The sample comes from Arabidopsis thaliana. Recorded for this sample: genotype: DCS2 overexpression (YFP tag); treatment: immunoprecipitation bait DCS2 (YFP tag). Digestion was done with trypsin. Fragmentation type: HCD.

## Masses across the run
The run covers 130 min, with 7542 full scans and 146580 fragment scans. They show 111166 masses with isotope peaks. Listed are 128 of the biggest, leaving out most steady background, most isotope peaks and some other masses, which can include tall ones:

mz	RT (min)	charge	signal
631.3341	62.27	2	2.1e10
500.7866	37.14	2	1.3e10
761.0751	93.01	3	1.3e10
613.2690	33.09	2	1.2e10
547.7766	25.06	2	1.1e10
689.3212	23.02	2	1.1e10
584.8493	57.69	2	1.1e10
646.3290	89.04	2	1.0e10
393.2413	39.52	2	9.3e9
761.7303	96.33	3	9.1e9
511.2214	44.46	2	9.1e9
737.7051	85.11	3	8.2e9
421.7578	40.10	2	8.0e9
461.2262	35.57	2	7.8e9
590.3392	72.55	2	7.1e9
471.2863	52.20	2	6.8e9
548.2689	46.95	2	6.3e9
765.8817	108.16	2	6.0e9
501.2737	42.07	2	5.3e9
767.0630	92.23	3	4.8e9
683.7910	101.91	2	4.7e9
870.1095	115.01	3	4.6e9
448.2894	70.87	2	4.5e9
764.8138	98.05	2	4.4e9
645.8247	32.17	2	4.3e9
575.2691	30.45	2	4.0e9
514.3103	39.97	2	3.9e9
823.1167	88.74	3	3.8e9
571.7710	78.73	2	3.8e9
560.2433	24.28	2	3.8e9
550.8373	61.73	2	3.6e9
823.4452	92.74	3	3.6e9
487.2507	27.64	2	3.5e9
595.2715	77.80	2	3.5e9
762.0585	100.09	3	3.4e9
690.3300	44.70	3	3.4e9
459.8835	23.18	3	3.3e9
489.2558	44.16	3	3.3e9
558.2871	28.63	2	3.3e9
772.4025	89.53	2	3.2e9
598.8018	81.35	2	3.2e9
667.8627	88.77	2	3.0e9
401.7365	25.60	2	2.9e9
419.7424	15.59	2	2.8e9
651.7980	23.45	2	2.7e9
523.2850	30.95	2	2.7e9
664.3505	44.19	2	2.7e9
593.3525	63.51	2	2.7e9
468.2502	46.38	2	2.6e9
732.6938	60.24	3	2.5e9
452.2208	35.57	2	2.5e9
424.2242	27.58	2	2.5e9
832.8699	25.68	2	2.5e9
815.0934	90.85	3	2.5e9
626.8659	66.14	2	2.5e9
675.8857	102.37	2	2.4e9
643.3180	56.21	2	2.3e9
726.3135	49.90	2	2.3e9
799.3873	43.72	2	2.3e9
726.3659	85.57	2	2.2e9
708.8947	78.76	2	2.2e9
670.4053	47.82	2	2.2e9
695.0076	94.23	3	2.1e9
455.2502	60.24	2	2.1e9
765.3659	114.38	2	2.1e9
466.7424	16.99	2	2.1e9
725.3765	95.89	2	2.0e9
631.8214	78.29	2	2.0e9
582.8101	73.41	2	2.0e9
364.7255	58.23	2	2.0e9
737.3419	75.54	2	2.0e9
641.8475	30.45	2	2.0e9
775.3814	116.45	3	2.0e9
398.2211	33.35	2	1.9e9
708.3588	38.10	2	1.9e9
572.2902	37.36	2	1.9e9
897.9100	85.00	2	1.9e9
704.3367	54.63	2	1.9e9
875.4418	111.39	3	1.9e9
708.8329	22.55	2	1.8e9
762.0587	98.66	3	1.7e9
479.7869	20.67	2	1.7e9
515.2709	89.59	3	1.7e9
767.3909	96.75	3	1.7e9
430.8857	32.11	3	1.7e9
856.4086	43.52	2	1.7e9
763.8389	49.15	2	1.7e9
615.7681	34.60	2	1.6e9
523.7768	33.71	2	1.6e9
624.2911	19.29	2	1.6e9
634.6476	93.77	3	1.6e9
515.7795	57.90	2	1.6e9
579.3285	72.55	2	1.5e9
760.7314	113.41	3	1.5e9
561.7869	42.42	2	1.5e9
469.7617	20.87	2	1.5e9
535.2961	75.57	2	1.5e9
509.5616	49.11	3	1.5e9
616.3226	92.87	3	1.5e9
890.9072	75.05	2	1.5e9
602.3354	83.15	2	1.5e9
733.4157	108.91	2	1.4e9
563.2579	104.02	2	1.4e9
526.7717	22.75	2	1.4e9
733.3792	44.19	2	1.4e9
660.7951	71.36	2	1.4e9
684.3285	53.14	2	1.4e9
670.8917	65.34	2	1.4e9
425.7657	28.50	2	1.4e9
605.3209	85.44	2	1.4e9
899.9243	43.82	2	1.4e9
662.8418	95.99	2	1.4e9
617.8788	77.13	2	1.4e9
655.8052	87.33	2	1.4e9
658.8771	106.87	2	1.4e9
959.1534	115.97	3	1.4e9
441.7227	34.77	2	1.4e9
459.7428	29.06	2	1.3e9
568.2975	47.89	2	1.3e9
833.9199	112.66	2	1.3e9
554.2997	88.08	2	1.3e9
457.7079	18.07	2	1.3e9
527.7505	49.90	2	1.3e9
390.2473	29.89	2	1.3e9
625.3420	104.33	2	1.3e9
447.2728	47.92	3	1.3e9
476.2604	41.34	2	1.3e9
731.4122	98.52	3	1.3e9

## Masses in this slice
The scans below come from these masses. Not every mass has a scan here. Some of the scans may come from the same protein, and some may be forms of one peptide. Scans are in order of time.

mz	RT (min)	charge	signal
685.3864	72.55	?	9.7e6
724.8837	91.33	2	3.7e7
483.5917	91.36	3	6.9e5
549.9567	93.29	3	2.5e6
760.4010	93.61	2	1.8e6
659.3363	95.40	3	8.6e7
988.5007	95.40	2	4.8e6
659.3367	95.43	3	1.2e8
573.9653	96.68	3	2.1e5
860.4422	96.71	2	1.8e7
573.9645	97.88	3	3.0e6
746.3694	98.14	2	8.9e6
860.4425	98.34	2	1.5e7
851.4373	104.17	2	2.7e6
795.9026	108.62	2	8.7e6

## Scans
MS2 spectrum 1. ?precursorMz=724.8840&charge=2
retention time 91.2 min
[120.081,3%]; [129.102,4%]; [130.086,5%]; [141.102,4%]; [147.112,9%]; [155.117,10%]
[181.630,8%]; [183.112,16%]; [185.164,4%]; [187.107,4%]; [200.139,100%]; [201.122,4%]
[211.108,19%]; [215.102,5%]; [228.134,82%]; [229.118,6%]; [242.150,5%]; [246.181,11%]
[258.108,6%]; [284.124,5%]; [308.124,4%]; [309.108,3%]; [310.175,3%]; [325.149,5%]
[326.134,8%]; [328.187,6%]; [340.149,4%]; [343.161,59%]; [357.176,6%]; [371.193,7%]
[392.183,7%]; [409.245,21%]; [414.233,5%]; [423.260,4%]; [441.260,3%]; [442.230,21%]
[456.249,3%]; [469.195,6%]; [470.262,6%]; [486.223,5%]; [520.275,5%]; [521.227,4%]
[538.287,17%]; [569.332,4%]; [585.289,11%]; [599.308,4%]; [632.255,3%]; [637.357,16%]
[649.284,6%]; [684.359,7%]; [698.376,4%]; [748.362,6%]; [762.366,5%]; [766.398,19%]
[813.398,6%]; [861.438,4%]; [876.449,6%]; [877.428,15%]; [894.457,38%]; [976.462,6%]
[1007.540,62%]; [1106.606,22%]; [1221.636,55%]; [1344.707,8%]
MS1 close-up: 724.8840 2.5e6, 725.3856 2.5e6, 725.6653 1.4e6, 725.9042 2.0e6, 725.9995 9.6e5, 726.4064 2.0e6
Interpretation: NLDVIQEVEYVK, near certain, 99%
Source protein: DEAD-box ATP-dependent RNA helicase 35 (RH35, Q9LU46) (or a close relative)
Peak labels: y1-18 (129.102), y1-17 (130.086), y1 (147.112), int(DV-28) (187.107), a2 (200.139), int(LD-28) (201.122), b2-17 (211.108), int(DV) (215.102), b2 (228.134), int(LD) (229.118), int(IQ) (242.150), y2 (246.181), int(QE) (258.108), b3-18 (325.149), b3-17 (326.134), int(LDV) (328.187), b3 (343.161), int(QEV) (357.176), int(IQE) (371.193), int(VEY) (392.183), y3 (409.245), a4 (414.233), b4 (442.230), int(VIQE) (470.262), int(QEVE) (486.223), y4-18 (520.275), int(EVEY) (521.227), y4 (538.287), y5 (637.357), y6 (766.398), y7-18 (876.449), y7-17 (877.428), y7 (894.457), y8 (1007.540), y9 (1106.606), y10 (1221.636)

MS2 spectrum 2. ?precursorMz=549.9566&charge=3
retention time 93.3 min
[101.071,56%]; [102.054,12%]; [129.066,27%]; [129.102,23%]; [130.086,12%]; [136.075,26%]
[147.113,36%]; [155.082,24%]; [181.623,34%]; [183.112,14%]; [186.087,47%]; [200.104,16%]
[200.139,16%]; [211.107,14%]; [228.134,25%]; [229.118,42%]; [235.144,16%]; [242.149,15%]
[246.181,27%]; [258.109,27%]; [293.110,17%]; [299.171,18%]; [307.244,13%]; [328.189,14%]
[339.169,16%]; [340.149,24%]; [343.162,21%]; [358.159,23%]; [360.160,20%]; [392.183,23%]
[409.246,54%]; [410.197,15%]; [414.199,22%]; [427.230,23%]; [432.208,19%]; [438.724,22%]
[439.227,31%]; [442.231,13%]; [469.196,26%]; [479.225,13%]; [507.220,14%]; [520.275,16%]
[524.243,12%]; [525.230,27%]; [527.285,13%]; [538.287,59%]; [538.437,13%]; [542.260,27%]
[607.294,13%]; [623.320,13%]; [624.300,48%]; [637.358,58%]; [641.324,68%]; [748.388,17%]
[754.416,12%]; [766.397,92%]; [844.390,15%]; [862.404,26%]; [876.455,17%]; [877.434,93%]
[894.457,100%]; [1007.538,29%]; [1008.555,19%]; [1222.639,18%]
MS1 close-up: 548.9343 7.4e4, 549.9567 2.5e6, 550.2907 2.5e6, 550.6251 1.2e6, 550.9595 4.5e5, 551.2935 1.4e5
Against scan 1, the neutral mass is about 199.09 Da heavier. The peaks in common include that scan's y1, y2, y3, y4, y5, y6, y7 and y8. Shifted by that mass: scan 1's b2 to 427.230 (b5 here), b3 to 542.260 (b6 here), b4 to 641.324 (b7 here).
Interpretation: GAANLDVIQEVEYVK, near certain, 99%
Source protein: DEAD-box ATP-dependent RNA helicase 35 (RH35, Q9LU46) (or a close relative)
Peak labels: a2 (101.071), imm(E) (102.054), b2 (129.066), y1-18 (129.102), y1-17 (130.086), imm(Y) (136.075), y1 (147.113), int(AN) (186.087), b3 (200.104), int(NL-28) (200.139), int(NL) (228.134), int(LD) (229.118), int(IQ) (242.149), y2 (246.181), int(QE) (258.109), int(ANL) (299.171), int(LDV) (328.189), int(EVE-18) (340.149), int(NLD) (343.162), int(EVE) (358.159), int(VEY) (392.183), y3 (409.246), int(ANLD) (414.199), b5 (427.230), y7-18^2 (438.724), int(NLDV) (442.231), y4-18 (520.275), b6-18 (524.243), b6-17 (525.230), y4 (538.287), b6 (542.260), b7-18 (623.320), b7-17 (624.300), y5 (637.358), b7 (641.324), y6-18 (748.388), b8 (754.416), y6 (766.397), y7-17 (877.434), y7 (894.457), y8 (1007.538)

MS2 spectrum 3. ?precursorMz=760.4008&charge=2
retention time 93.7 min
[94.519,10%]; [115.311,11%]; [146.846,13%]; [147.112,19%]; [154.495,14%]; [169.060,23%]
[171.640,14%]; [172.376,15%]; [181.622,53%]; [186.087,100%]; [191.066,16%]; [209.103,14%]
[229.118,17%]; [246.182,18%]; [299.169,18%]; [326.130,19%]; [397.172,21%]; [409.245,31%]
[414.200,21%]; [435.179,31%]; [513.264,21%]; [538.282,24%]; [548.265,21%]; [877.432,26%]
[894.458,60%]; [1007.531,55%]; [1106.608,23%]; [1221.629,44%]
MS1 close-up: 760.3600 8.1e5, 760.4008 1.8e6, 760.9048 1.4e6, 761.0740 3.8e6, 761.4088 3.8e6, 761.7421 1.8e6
Against scan 1, the neutral mass is about 71.03 Da heavier. The peaks in common include scan 1's y1, y2, y3, y4, y7, y8, y9 and y10. Moved by the same mass: scan 1's b2 to 299.169 (b3 here), b3 to 414.200 (b4 here), b4 to 513.264 (b5 here).
Interpretation: ANLDVIQEVEYVK, near certain, 99%
Source protein: DEAD-box ATP-dependent RNA helicase 35 (RH35, Q9LU46) (or a close relative)
Peak labels: y1 (147.112), b2-17 (169.060), b2 (186.087), int(LD) (229.118), y2 (246.182), b3 (299.169), b4-17 (397.172), y3 (409.245), b4 (414.200), b5 (513.264), y4 (538.282), y7-17 (877.432), y7 (894.458), y8 (1007.531), y9 (1106.608), y10 (1221.629)

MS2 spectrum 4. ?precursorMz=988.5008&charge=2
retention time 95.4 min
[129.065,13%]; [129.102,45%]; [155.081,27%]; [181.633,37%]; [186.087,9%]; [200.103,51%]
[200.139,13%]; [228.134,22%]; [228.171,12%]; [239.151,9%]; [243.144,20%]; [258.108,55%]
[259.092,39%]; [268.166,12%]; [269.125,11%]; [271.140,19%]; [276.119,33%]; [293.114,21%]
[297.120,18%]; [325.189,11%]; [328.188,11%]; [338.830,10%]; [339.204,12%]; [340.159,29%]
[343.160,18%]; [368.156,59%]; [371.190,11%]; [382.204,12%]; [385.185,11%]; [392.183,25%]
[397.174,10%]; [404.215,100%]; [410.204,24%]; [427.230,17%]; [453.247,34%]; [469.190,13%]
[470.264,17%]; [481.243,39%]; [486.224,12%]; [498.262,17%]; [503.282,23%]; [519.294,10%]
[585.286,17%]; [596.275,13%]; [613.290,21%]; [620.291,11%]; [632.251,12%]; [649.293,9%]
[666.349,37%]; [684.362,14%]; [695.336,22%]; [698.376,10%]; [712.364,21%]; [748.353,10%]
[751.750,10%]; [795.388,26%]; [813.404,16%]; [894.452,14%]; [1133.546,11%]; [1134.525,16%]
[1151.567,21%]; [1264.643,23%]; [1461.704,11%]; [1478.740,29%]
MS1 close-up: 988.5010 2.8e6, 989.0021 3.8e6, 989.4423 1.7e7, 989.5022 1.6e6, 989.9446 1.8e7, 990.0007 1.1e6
Interpretation: AGAANLDVIQEVEYVKQE, near certain, 99%
Source protein: DEAD-box ATP-dependent RNA helicase 35 (RH35, Q9LU46) (or a close relative)
Peak labels: b2 (129.065), int(AN) (186.087), b3 (200.103), int(NL-28) (200.139), int(NL) (228.134), int(VK) (228.171), a4 (243.144), y2-18 (258.108), y2-17 (259.092), b4 (271.140), y2 (276.119), int(EY) (293.114), int(LDV) (328.188), int(NLD) (343.160), b5-17 (368.156), int(IQE) (371.190), b5 (385.185), int(VEY) (392.183), y3 (404.215), int(VIQE) (470.264), b6-17 (481.243), b6 (498.262), y4 (503.282), int(YVKQ) (519.294), b7-17 (596.275), b7 (613.290), y5 (666.349), b8-17 (695.336), b8 (712.364), y6 (795.388), y7 (894.452), y9-18 (1133.546), y9-17 (1134.525), y9 (1151.567), y10 (1264.643), y12-17 (1461.704), y12 (1478.740)

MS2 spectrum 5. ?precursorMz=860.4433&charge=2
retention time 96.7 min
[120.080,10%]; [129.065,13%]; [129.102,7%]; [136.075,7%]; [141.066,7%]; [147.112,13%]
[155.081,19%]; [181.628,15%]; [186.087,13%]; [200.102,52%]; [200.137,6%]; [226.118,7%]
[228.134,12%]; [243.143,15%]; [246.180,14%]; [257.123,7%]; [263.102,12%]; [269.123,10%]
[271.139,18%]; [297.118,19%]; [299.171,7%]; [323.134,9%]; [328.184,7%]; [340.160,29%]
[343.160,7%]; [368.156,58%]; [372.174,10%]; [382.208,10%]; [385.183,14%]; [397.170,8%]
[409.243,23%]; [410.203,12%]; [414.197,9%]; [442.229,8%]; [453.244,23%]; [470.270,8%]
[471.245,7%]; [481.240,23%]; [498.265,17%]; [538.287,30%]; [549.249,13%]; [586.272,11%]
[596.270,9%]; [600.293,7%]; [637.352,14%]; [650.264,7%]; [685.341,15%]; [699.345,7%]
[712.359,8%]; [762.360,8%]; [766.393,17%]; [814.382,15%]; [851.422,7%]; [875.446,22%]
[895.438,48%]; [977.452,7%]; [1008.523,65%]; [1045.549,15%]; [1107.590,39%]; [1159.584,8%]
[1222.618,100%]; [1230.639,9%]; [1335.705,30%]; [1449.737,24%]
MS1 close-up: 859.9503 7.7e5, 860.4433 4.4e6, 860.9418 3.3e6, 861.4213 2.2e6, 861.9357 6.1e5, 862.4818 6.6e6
Relative to scan 2, this peptide measures about 72.02 Da heavier. The peaks in common include scan 2's y1, y2, y3, y4, y5 and y6.
Interpretation: AGAANLDVIQ(+0.98)EVEYVK, near certain, 99%
Source protein: DEAD-box ATP-dependent RNA helicase 35 (RH35, Q9LU46) (or a close relative)
Peak labels: b2 (129.065), y1-18 (129.102), imm(Y) (136.075), y1 (147.112), int(AN) (186.087), b3 (200.102), int(NL-28) (200.137), int(NL) (228.134), a4 (243.143), y2 (246.180), int(AAN) (257.123), b4 (271.139), int(ANL) (299.171), int(LDV) (328.184), int(NLD) (343.160), b5-17 (368.156), int(IQ(+0.98)E) (372.174), b5 (385.183), y3 (409.243), int(ANLD) (414.197), int(NLDV) (442.229), a6 (470.270), int(VIQ(+0.98)E) (471.245), b6-17 (481.240), b6 (498.265), y4 (538.287), b7-17 (596.270), y5 (637.352), b8 (712.359), y6 (766.393), y7 (895.438), y8 (1008.523), y9 (1107.590), y10 (1222.618), y11 (1335.705), y12 (1449.737)

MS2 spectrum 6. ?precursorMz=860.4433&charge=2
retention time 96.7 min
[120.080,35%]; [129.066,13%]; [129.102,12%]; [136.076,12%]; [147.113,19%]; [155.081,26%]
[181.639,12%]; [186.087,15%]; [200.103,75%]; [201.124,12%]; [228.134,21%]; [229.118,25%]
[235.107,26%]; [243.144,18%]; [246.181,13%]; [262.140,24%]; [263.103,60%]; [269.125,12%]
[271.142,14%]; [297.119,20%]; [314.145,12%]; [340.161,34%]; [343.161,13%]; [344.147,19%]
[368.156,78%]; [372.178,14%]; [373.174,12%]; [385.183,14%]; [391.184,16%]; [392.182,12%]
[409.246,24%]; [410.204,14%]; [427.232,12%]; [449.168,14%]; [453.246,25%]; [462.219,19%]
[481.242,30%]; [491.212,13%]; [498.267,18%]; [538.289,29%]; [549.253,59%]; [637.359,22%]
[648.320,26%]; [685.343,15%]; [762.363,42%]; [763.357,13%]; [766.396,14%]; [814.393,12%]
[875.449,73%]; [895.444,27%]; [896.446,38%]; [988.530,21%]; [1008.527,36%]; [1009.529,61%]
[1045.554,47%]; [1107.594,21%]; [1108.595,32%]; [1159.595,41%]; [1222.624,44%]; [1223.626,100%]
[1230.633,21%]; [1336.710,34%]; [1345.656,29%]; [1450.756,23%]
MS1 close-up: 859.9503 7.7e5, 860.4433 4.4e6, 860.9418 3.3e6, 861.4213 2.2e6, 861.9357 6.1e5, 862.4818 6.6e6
Same precursor as scan 5 and at about the same time. Recurring here: scan 5's y3, y4, y5, y6, y7, y8, y9 and y10.
Interpretation: AGAANLDVIQ(+0.98)EVEYVK, near certain, 99%
Source protein: DEAD-box ATP-dependent RNA helicase 35 (RH35, Q9LU46) (or a close relative)
Peak labels: b2 (129.066), y1-18 (129.102), imm(Y) (136.076), y1 (147.113), b3 (200.103), a4 (243.144), y2 (246.181), b4 (271.142), int(GAAN) (314.145), int(NLD) (343.161), b5-17 (368.156), int(IQ(+0.98)E) (372.178), b5 (385.183), int(VEY) (392.182), y3 (409.246), b6-17 (481.242), b6 (498.267), y4 (538.289), y5 (637.359), y6 (766.396), y7 (895.444), y8 (1008.527), y9 (1107.594), y10 (1222.624)

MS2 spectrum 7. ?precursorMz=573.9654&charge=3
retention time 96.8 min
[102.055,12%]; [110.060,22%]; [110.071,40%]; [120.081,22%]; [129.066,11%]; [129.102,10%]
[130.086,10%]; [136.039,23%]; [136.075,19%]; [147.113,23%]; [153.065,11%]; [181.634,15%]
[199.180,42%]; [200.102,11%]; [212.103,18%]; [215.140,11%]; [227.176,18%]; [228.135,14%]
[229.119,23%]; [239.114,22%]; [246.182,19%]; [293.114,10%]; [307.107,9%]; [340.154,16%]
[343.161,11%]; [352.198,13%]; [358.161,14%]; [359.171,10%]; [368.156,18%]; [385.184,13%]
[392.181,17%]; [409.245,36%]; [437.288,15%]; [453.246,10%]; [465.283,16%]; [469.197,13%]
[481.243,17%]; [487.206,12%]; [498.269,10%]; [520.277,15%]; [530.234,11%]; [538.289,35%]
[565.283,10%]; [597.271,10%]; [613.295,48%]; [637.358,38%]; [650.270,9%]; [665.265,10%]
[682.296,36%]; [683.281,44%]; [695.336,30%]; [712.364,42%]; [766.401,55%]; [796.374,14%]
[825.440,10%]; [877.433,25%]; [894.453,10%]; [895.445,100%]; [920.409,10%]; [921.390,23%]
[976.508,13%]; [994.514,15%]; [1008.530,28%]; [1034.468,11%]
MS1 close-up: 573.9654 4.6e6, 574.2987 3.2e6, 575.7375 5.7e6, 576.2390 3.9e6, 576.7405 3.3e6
The same neutral mass as scan 5, in a different charge state and at about the same time. The peaks in common include scan 5's y1, y2, y3, y4, y5, y6, y7 and y8.
Interpretation: AGAANLDVIQ(+0.98)EVEYVK, near certain, 99%
Source protein: DEAD-box ATP-dependent RNA helicase 35 (RH35, Q9LU46) (or a close relative)
Peak labels: imm(E) (102.055), b2 (129.066), y1-18 (129.102), y1-17 (130.086), imm(Y) (136.075), y1 (147.113), b3 (200.102), int(NL) (228.135), int(LD) (229.119), y2 (246.182), int(EY) (293.114), int(NLD) (343.161), int(Q(+0.98)EV) (358.161), b5-17 (368.156), b5 (385.184), int(VEY) (392.181), y3 (409.245), b6-17 (481.243), int(Q(+0.98)EVE) (487.206), b6 (498.269), y4-18 (520.277), y4 (538.289), b7 (613.295), y5 (637.358), b8-17 (695.336), b8 (712.364), y6 (766.401), b9 (825.440), y7-18 (877.433), y7 (895.445), y8 (1008.530)

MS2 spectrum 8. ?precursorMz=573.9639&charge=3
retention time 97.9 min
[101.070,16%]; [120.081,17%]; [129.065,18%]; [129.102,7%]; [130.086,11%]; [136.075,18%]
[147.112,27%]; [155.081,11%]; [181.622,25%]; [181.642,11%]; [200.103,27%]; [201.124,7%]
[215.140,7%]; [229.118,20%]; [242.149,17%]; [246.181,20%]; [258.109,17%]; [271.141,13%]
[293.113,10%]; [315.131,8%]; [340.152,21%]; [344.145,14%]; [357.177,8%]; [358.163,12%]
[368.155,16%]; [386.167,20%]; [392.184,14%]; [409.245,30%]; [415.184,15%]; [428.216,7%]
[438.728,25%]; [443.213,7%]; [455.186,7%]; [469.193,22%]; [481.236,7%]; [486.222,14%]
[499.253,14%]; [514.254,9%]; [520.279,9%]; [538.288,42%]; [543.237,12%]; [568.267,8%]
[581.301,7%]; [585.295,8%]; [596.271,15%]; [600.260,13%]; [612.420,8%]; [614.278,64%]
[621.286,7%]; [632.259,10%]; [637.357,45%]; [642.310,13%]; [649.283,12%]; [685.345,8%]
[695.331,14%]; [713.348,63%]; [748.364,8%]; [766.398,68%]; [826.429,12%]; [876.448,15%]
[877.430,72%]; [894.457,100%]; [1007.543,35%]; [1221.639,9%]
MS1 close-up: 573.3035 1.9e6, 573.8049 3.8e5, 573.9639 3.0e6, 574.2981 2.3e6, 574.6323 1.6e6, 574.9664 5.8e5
Same neutral mass as scan 5, in a different charge state. A modification may sit on another residue here, which would move the fragments between the two sites. Shared peaks include scan 5's b3, b4, y1, y2, y3, y4, y5 and y6.
Interpretation: AGAAN(+0.98)LDVIQEVEYVK, near certain, 99%
Source protein: DEAD-box ATP-dependent RNA helicase 35 (RH35, Q9LU46) (or a close relative)
Peak labels: a2 (101.070), b2 (129.065), y1-18 (129.102), y1-17 (130.086), imm(Y) (136.075), y1 (147.112), b3 (200.103), int(N(+0.98)L-28) (201.124), int(N(+0.98)L) (229.118), int(IQ) (242.149), y2 (246.181), int(QE) (258.109), b4 (271.141), int(EY) (293.113), int(GAAN(+0.98)) (315.131), int(EVE-18) (340.152), int(N(+0.98)LD) (344.145), int(QEV) (357.177), int(EVE) (358.163), b5-18 (368.155), b5 (386.167), int(VEY) (392.184), y3 (409.245), int(AN(+0.98)LD) (415.184), y7-18^2 (438.728), int(N(+0.98)LDV) (443.213), b6-18 (481.236), int(QEVE) (486.222), b6 (499.253), y4-18 (520.279), y4 (538.288), b7-18 (596.271), b7 (614.278), y5 (637.357), b8-18 (695.331), b8 (713.348), y6 (766.398), b9 (826.429), y7-18 (876.448), y7-17 (877.430), y7 (894.457), y8 (1007.543), y10 (1221.639)

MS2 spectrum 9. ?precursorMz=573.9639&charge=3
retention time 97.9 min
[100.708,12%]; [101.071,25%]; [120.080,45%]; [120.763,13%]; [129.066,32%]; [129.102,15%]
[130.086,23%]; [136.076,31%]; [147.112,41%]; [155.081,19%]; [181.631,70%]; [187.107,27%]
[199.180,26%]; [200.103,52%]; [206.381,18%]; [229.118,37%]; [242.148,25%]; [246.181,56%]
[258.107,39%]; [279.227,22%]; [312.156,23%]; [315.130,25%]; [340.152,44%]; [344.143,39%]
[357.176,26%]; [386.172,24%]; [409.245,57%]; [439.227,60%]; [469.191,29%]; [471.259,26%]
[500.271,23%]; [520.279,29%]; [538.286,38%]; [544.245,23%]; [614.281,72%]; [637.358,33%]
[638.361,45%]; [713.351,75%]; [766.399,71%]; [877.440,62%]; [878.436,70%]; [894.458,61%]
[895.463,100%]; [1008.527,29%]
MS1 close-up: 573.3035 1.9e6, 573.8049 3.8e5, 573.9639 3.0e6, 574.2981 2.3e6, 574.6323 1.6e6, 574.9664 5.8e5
Same precursor as scan 8 and at about the same time. The peaks in common include scan 8's b8, y1, y2, y3, y4, y5, y6 and y7.
Interpretation: AGAAN(+0.98)LDVIQEVEYVK, very likely, 95%
Source protein: DEAD-box ATP-dependent RNA helicase 35 (RH35, Q9LU46) (or a close relative)
Peak labels: a2 (101.071), b2 (129.066), y1-18 (129.102), y1-17 (130.086), imm(Y) (136.076), y1 (147.112), b3 (200.103), int(N(+0.98)L) (229.118), int(IQ) (242.148), y2 (246.181), int(QE) (258.107), int(GAAN(+0.98)) (315.130), int(QEV) (357.176), b5 (386.172), y3 (409.245), y7-17^2 (439.227), y4-18 (520.279), y4 (538.286), b7 (614.281), y5 (637.358), b8 (713.351), y6 (766.399), y7-17 (877.440), y7 (894.458)

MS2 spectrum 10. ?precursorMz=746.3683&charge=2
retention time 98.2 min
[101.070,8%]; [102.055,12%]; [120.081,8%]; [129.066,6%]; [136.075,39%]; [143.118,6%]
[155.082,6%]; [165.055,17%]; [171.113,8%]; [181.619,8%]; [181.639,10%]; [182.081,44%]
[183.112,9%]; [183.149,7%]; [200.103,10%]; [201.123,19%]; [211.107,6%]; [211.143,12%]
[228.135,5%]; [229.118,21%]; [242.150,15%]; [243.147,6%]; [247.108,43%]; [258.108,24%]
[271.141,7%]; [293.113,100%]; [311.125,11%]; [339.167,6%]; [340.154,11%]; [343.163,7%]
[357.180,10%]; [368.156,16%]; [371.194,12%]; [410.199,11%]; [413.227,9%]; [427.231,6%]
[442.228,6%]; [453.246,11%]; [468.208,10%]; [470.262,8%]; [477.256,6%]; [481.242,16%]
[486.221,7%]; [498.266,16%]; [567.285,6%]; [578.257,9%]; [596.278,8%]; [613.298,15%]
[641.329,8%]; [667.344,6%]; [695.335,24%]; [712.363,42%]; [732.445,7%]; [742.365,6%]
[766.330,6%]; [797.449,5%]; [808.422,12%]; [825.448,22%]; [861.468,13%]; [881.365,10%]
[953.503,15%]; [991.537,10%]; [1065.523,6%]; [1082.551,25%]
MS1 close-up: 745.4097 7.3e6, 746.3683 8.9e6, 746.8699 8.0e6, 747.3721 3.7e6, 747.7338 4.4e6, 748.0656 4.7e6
Against scan 4, this peptide measures about 484.27 Da lighter. Shared peaks include that scan's b2, b3, b4, b6, b7 and b8. Shifted by that mass: that scan's y5 to 182.081 (y1 here), y6 to 311.125 (y2 here).
Interpretation: AGAANLDVIQEVEY, near certain, 99%
Source protein: DEAD-box ATP-dependent RNA helicase 35 (RH35, Q9LU46) (or a close relative)
Peak labels: a2 (101.070), imm(E) (102.055), b2 (129.066), imm(Y) (136.075), y1 (182.081), b3 (200.103), int(LD-28) (201.123), int(NL) (228.135), int(LD) (229.118), int(IQ) (242.150), a4 (243.147), int(QE) (258.108), b4 (271.141), y2-18 (293.113), y2 (311.125), int(QEV-18) (339.167), int(NLD) (343.163), int(QEV) (357.180), b5-17 (368.156), int(IQE) (371.194), y3 (410.199), int(NLDV) (442.228), int(VIQE) (470.262), b6-17 (481.242), int(QEVE) (486.221), b6 (498.266), b7-17 (596.278), b7 (613.298), b8-17 (695.335), b8 (712.363), a9 (797.449), b9-17 (808.422), b9 (825.448), b10 (953.503), b11-17 (1065.523), b11 (1082.551)

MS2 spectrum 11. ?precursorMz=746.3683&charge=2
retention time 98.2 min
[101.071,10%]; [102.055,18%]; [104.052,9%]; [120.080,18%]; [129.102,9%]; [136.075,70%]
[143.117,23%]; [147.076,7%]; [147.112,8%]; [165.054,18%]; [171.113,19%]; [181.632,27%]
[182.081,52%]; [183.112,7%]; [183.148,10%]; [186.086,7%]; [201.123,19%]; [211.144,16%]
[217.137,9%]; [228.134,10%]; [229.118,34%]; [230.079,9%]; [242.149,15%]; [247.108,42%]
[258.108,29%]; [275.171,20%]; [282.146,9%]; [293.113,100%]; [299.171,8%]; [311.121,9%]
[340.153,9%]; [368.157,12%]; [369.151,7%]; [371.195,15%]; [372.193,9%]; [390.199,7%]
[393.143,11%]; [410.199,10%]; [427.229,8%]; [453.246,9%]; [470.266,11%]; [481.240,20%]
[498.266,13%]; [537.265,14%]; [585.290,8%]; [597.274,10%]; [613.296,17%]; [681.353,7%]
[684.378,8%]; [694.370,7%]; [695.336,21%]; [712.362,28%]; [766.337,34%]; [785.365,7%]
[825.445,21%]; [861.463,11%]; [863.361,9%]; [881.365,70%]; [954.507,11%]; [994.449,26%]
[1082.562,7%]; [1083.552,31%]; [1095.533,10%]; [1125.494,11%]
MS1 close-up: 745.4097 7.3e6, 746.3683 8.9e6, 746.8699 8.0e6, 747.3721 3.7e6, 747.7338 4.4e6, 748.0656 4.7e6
Same precursor as scan 10 and at about the same time. Shared peaks include scan 10's b6, b7, b8, b9, b11, y1, y2 and y3.
Interpretation: AGAANLDVIQEVEY, near certain, 99%
Source protein: DEAD-box ATP-dependent RNA helicase 35 (RH35, Q9LU46) (or a close relative)
Peak labels: a2 (101.071), imm(E) (102.055), imm(Y) (136.075), y1 (182.081), y2-18 (293.113), int(ANL) (299.171), y2 (311.121), b5-17 (368.157), int(IQE) (371.195), y3 (410.199), b6-17 (481.240), b6 (498.266), b7 (613.296), b8-17 (695.336), b8 (712.362), b9 (825.445), b11 (1082.562)

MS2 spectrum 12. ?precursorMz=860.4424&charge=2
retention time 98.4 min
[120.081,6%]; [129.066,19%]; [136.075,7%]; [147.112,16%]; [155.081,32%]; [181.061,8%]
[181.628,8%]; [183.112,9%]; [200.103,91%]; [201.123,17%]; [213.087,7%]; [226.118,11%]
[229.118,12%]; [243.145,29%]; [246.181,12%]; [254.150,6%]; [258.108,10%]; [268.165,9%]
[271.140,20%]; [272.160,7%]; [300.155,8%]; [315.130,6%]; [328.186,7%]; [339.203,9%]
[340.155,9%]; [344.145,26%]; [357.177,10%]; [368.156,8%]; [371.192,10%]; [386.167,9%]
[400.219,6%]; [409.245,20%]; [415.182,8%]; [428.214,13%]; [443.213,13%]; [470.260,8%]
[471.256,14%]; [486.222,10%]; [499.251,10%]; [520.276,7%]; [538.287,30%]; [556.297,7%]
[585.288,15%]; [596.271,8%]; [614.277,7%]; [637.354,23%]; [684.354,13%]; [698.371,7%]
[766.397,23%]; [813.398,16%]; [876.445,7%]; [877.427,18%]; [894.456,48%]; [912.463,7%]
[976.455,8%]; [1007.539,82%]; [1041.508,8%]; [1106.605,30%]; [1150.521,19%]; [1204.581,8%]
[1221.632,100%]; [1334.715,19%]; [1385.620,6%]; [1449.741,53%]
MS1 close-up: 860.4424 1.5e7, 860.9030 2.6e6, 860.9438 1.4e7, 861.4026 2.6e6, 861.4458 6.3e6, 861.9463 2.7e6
Same neutral mass as scan 8, in a different charge state and at about the same time. Shared peaks include scan 8's y2, y3, y4, y5, y6, y7, y8 and y10.
Interpretation: AGAAN(+0.98)LDVIQEVEYVK, near certain, 99%
Source protein: DEAD-box ATP-dependent RNA helicase 35 (RH35, Q9LU46) (or a close relative)
Peak labels: b2 (129.066), imm(Y) (136.075), y1 (147.112), b3 (200.103), int(N(+0.98)L-28) (201.123), int(N(+0.98)L) (229.118), a4 (243.145), y2 (246.181), int(QE) (258.108), b4 (271.140), int(AN(+0.98)L) (300.155), int(GAAN(+0.98)) (315.130), int(LDV) (328.186), int(N(+0.98)LD) (344.145), int(QEV) (357.177), b5-18 (368.156), int(IQE) (371.192), b5 (386.167), y3 (409.245), int(AN(+0.98)LD) (415.182), int(N(+0.98)LDV) (443.213), int(VIQE) (470.260), a6 (471.256), int(QEVE) (486.222), b6 (499.251), y4-18 (520.276), y4 (538.287), b7-18 (596.271), b7 (614.277), y5 (637.354), y6 (766.397), y7-18 (876.445), y7-17 (877.427), y7 (894.456), y8 (1007.539), y9 (1106.605), y10 (1221.632), y11 (1334.715), y12 (1449.741)

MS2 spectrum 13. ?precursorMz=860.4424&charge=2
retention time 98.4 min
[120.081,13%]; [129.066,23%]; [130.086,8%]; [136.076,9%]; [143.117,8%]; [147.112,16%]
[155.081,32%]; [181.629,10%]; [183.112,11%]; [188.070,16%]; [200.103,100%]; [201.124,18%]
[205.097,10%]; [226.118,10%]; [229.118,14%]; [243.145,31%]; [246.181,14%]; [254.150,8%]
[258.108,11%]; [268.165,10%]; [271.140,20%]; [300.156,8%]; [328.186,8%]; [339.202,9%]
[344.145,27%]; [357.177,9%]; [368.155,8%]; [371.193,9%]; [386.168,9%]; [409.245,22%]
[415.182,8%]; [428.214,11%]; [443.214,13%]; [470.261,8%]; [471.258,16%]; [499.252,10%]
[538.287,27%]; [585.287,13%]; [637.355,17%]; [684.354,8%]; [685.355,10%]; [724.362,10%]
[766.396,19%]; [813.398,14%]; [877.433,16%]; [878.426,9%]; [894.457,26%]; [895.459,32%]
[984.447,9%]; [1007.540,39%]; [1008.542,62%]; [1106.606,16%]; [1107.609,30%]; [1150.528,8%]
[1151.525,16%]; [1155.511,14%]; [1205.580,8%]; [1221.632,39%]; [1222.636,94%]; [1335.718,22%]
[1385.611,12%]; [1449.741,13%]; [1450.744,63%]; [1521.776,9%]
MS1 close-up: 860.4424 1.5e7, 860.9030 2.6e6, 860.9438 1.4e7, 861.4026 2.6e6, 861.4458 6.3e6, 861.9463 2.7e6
The same precursor as scan 12 and at about the same time. Shared peaks include scan 12's y4, y5, y6, y7, y8, y9, y10 and y12.
Interpretation: AGAAN(+0.98)LDVIQEVEYVK, near certain, 98%
Source protein: DEAD-box ATP-dependent RNA helicase 35 (RH35, Q9LU46) (or a close relative)
Peak labels: b2 (129.066), y1-17 (130.086), imm(Y) (136.076), y1 (147.112), b3 (200.103), a4 (243.145), y2 (246.181), int(AAN(+0.98)) (258.108), b4 (271.140), int(AN(+0.98)L) (300.156), int(LDV) (328.186), int(N(+0.98)LD) (344.145), int(QEV) (357.177), b5-18 (368.155), int(IQE) (371.193), b5 (386.168), y3 (409.245), int(AN(+0.98)LD) (415.182), int(N(+0.98)LDV) (443.214), int(VIQE) (470.261), a6 (471.258), b6 (499.252), y4 (538.287), y5 (637.355), y6 (766.396), y7-17 (877.433), y7 (894.457), y8 (1007.540), y9 (1106.606), y10 (1221.632), y12 (1449.741)

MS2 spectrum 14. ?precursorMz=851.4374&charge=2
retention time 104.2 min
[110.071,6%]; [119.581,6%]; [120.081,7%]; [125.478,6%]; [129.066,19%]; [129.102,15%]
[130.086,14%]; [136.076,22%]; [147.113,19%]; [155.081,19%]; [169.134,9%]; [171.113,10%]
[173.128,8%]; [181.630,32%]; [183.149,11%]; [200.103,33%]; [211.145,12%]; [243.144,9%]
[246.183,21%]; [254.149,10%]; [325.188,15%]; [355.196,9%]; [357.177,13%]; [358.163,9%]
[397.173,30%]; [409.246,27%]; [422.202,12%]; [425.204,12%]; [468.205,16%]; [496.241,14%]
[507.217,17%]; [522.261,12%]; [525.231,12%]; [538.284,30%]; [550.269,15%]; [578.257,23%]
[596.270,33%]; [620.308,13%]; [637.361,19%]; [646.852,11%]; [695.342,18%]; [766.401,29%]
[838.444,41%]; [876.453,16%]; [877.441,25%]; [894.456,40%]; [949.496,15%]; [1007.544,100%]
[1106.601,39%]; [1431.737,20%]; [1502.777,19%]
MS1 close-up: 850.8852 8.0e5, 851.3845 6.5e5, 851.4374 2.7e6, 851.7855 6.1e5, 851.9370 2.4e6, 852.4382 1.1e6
Compared with scan 8, the neutral mass is about 18.01 Da lighter. The peaks in common include that scan's y1, y2, y3, y4, y5, y6, y7 and y8. Shifted by that mass: that scan's b7 to 596.270, b8 to 695.342.
Interpretation: AGAAN(-17.03)LDVIQEVEYVK, likely, 70%
Source protein: DEAD-box ATP-dependent RNA helicase 35 (RH35, Q9LU46) (or a close relative), if the peptide is right
Peak labels: b2 (129.066), y1-18 (129.102), y1-17 (130.086), imm(Y) (136.076), y1 (147.113), b3 (200.103), y2 (246.183), int(QEV) (357.177), int(EVE) (358.163), int(AN(-17.03)LD) (397.173), y3 (409.246), int(N(-17.03)LDV) (425.204), y4 (538.284), b7-18 (578.257), b7 (596.270), y5 (637.361), b8 (695.342), y6 (766.401), y7-18 (876.453), y7-17 (877.441), y7 (894.456), y8 (1007.544), y9 (1106.601), y12 (1431.737), y13 (1502.777)

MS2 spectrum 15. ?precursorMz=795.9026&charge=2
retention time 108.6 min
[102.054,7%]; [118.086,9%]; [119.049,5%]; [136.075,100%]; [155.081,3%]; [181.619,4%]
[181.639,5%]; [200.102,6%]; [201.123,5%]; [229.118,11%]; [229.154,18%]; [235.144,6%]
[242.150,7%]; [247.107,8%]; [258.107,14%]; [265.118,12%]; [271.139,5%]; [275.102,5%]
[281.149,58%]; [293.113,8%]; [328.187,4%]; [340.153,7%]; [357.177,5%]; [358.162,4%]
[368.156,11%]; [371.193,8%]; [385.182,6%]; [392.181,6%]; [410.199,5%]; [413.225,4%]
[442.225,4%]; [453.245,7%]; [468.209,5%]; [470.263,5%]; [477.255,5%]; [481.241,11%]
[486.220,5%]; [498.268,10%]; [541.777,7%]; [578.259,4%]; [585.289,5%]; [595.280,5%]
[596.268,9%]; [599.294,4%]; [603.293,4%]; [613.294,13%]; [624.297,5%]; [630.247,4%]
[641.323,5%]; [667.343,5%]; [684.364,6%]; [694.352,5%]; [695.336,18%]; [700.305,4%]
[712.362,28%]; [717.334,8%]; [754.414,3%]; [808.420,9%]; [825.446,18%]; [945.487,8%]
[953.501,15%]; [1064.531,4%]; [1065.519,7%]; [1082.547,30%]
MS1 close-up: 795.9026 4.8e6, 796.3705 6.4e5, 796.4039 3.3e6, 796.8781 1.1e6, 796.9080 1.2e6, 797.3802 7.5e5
Against scan 10, the neutral mass is about 99.07 Da heavier. Recurring here: scan 10's b3, b4, b6, b7, b8, b9, b10 and b11. Shifted by that mass: scan 10's y1 to 281.149 (y2 here).
Interpretation: AGAANLDVIQEVEYV, near certain, 99%
Source protein: DEAD-box ATP-dependent RNA helicase 35 (RH35, Q9LU46) (or a close relative)
Peak labels: imm(E) (102.054), y1 (118.086), imm(Y) (136.075), b3 (200.102), int(LD-28) (201.123), int(LD) (229.118), int(IQ) (242.150), int(QE) (258.107), int(EY-28) (265.118), b4 (271.139), int(EY-18) (275.102), y2 (281.149), int(EY) (293.113), int(LDV) (328.187), int(QEV) (357.177), int(EVE) (358.162), b5-17 (368.156), int(IQE) (371.193), b5 (385.182), y3-18 (392.181), int(VIQE) (470.263), b6-17 (481.241), int(QEVE) (486.220), b6 (498.268), b7-18 (595.280), b7-17 (596.268), b7 (613.294), a8 (684.364), b8-18 (694.352), b8-17 (695.336), b8 (712.362), b9-17 (808.420), b9 (825.446), b10 (953.501), b11-18 (1064.531), b11-17 (1065.519), b11 (1082.547)

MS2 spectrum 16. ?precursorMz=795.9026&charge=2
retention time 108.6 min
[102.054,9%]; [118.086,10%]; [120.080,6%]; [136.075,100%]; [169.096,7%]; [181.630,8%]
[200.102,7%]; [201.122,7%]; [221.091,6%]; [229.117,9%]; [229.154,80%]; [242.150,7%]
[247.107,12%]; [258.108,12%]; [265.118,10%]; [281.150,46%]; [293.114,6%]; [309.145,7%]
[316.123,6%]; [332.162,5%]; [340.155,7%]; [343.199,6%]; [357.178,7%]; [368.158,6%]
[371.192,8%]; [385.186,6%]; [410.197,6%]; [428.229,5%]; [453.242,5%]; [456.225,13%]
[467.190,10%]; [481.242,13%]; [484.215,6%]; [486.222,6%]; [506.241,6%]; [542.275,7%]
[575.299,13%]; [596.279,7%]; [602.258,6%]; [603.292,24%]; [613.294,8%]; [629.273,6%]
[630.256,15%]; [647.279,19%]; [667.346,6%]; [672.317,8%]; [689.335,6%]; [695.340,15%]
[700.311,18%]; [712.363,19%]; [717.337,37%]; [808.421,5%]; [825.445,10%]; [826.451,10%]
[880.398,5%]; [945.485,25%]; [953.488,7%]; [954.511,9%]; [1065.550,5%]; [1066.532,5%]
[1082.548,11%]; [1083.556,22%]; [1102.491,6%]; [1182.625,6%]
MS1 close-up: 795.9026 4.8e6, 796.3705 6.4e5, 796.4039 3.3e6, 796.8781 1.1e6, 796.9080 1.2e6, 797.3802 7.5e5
Same precursor as scan 15 and at about the same time. The peaks in common include scan 15's b3, b5, b7, b8, b9, b11, y1 and y2.
Interpretation: AGAANLDVIQEVEYV, near certain, 99%
Source protein: DEAD-box ATP-dependent RNA helicase 35 (RH35, Q9LU46) (or a close relative)
Peak labels: imm(E) (102.054), y1 (118.086), imm(Y) (136.075), b3 (200.102), y2 (281.150), int(QEV) (357.178), b5-17 (368.158), int(IQE) (371.192), b5 (385.186), y3 (410.197), b6-17 (481.242), int(QEVE) (486.222), b7 (613.294), b8-17 (695.340), b8 (712.363), b9-17 (808.421), b9 (825.445), b9 M+1 (826.451), b11 (1082.548)

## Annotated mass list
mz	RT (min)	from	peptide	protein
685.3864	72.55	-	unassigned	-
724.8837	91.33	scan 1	NLDVIQEVEYVK	RH35 (or a close relative)
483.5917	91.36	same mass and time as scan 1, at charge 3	NLDVIQEVEYVK	RH35 (or a close relative)
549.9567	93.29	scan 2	GAANLDVIQEVEYVK	RH35 (or a close relative)
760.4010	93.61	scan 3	ANLDVIQEVEYVK	RH35 (or a close relative)
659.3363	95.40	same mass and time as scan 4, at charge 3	AGAANLDVIQEVEYVKQE	RH35 (or a close relative)
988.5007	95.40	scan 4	AGAANLDVIQEVEYVKQE	RH35 (or a close relative)
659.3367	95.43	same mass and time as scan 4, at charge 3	AGAANLDVIQEVEYVKQE	RH35 (or a close relative)
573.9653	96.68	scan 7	AGAANLDVIQ(+0.98)EVEYVK	RH35 (or a close relative)
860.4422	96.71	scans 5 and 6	AGAANLDVIQ(+0.98)EVEYVK	RH35 (or a close relative)
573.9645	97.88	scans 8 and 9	AGAAN(+0.98)LDVIQEVEYVK	RH35 (or a close relative)
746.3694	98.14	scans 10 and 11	AGAANLDVIQEVEY	RH35 (or a close relative)
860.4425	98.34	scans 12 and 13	AGAAN(+0.98)LDVIQEVEYVK	RH35 (or a close relative)
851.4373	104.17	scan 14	AGAAN(-17.03)LDVIQEVEYVK (uncertain)	RH35 (or a close relative), if the peptide is right
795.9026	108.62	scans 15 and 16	AGAANLDVIQEVEYV	RH35 (or a close relative)

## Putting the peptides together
- Scans 1, 2, 3, 4, 5, 6, 7, 8, 9, 10, 11, 12, 13, 15 and 16: 7 peptides of DEAD-box ATP-dependent RNA helicase 35 (RH35, Q9LU46). These scans cover residues 366-383 of its 591 residues. Each could also come from a close relative. Scan 14 may belong here too.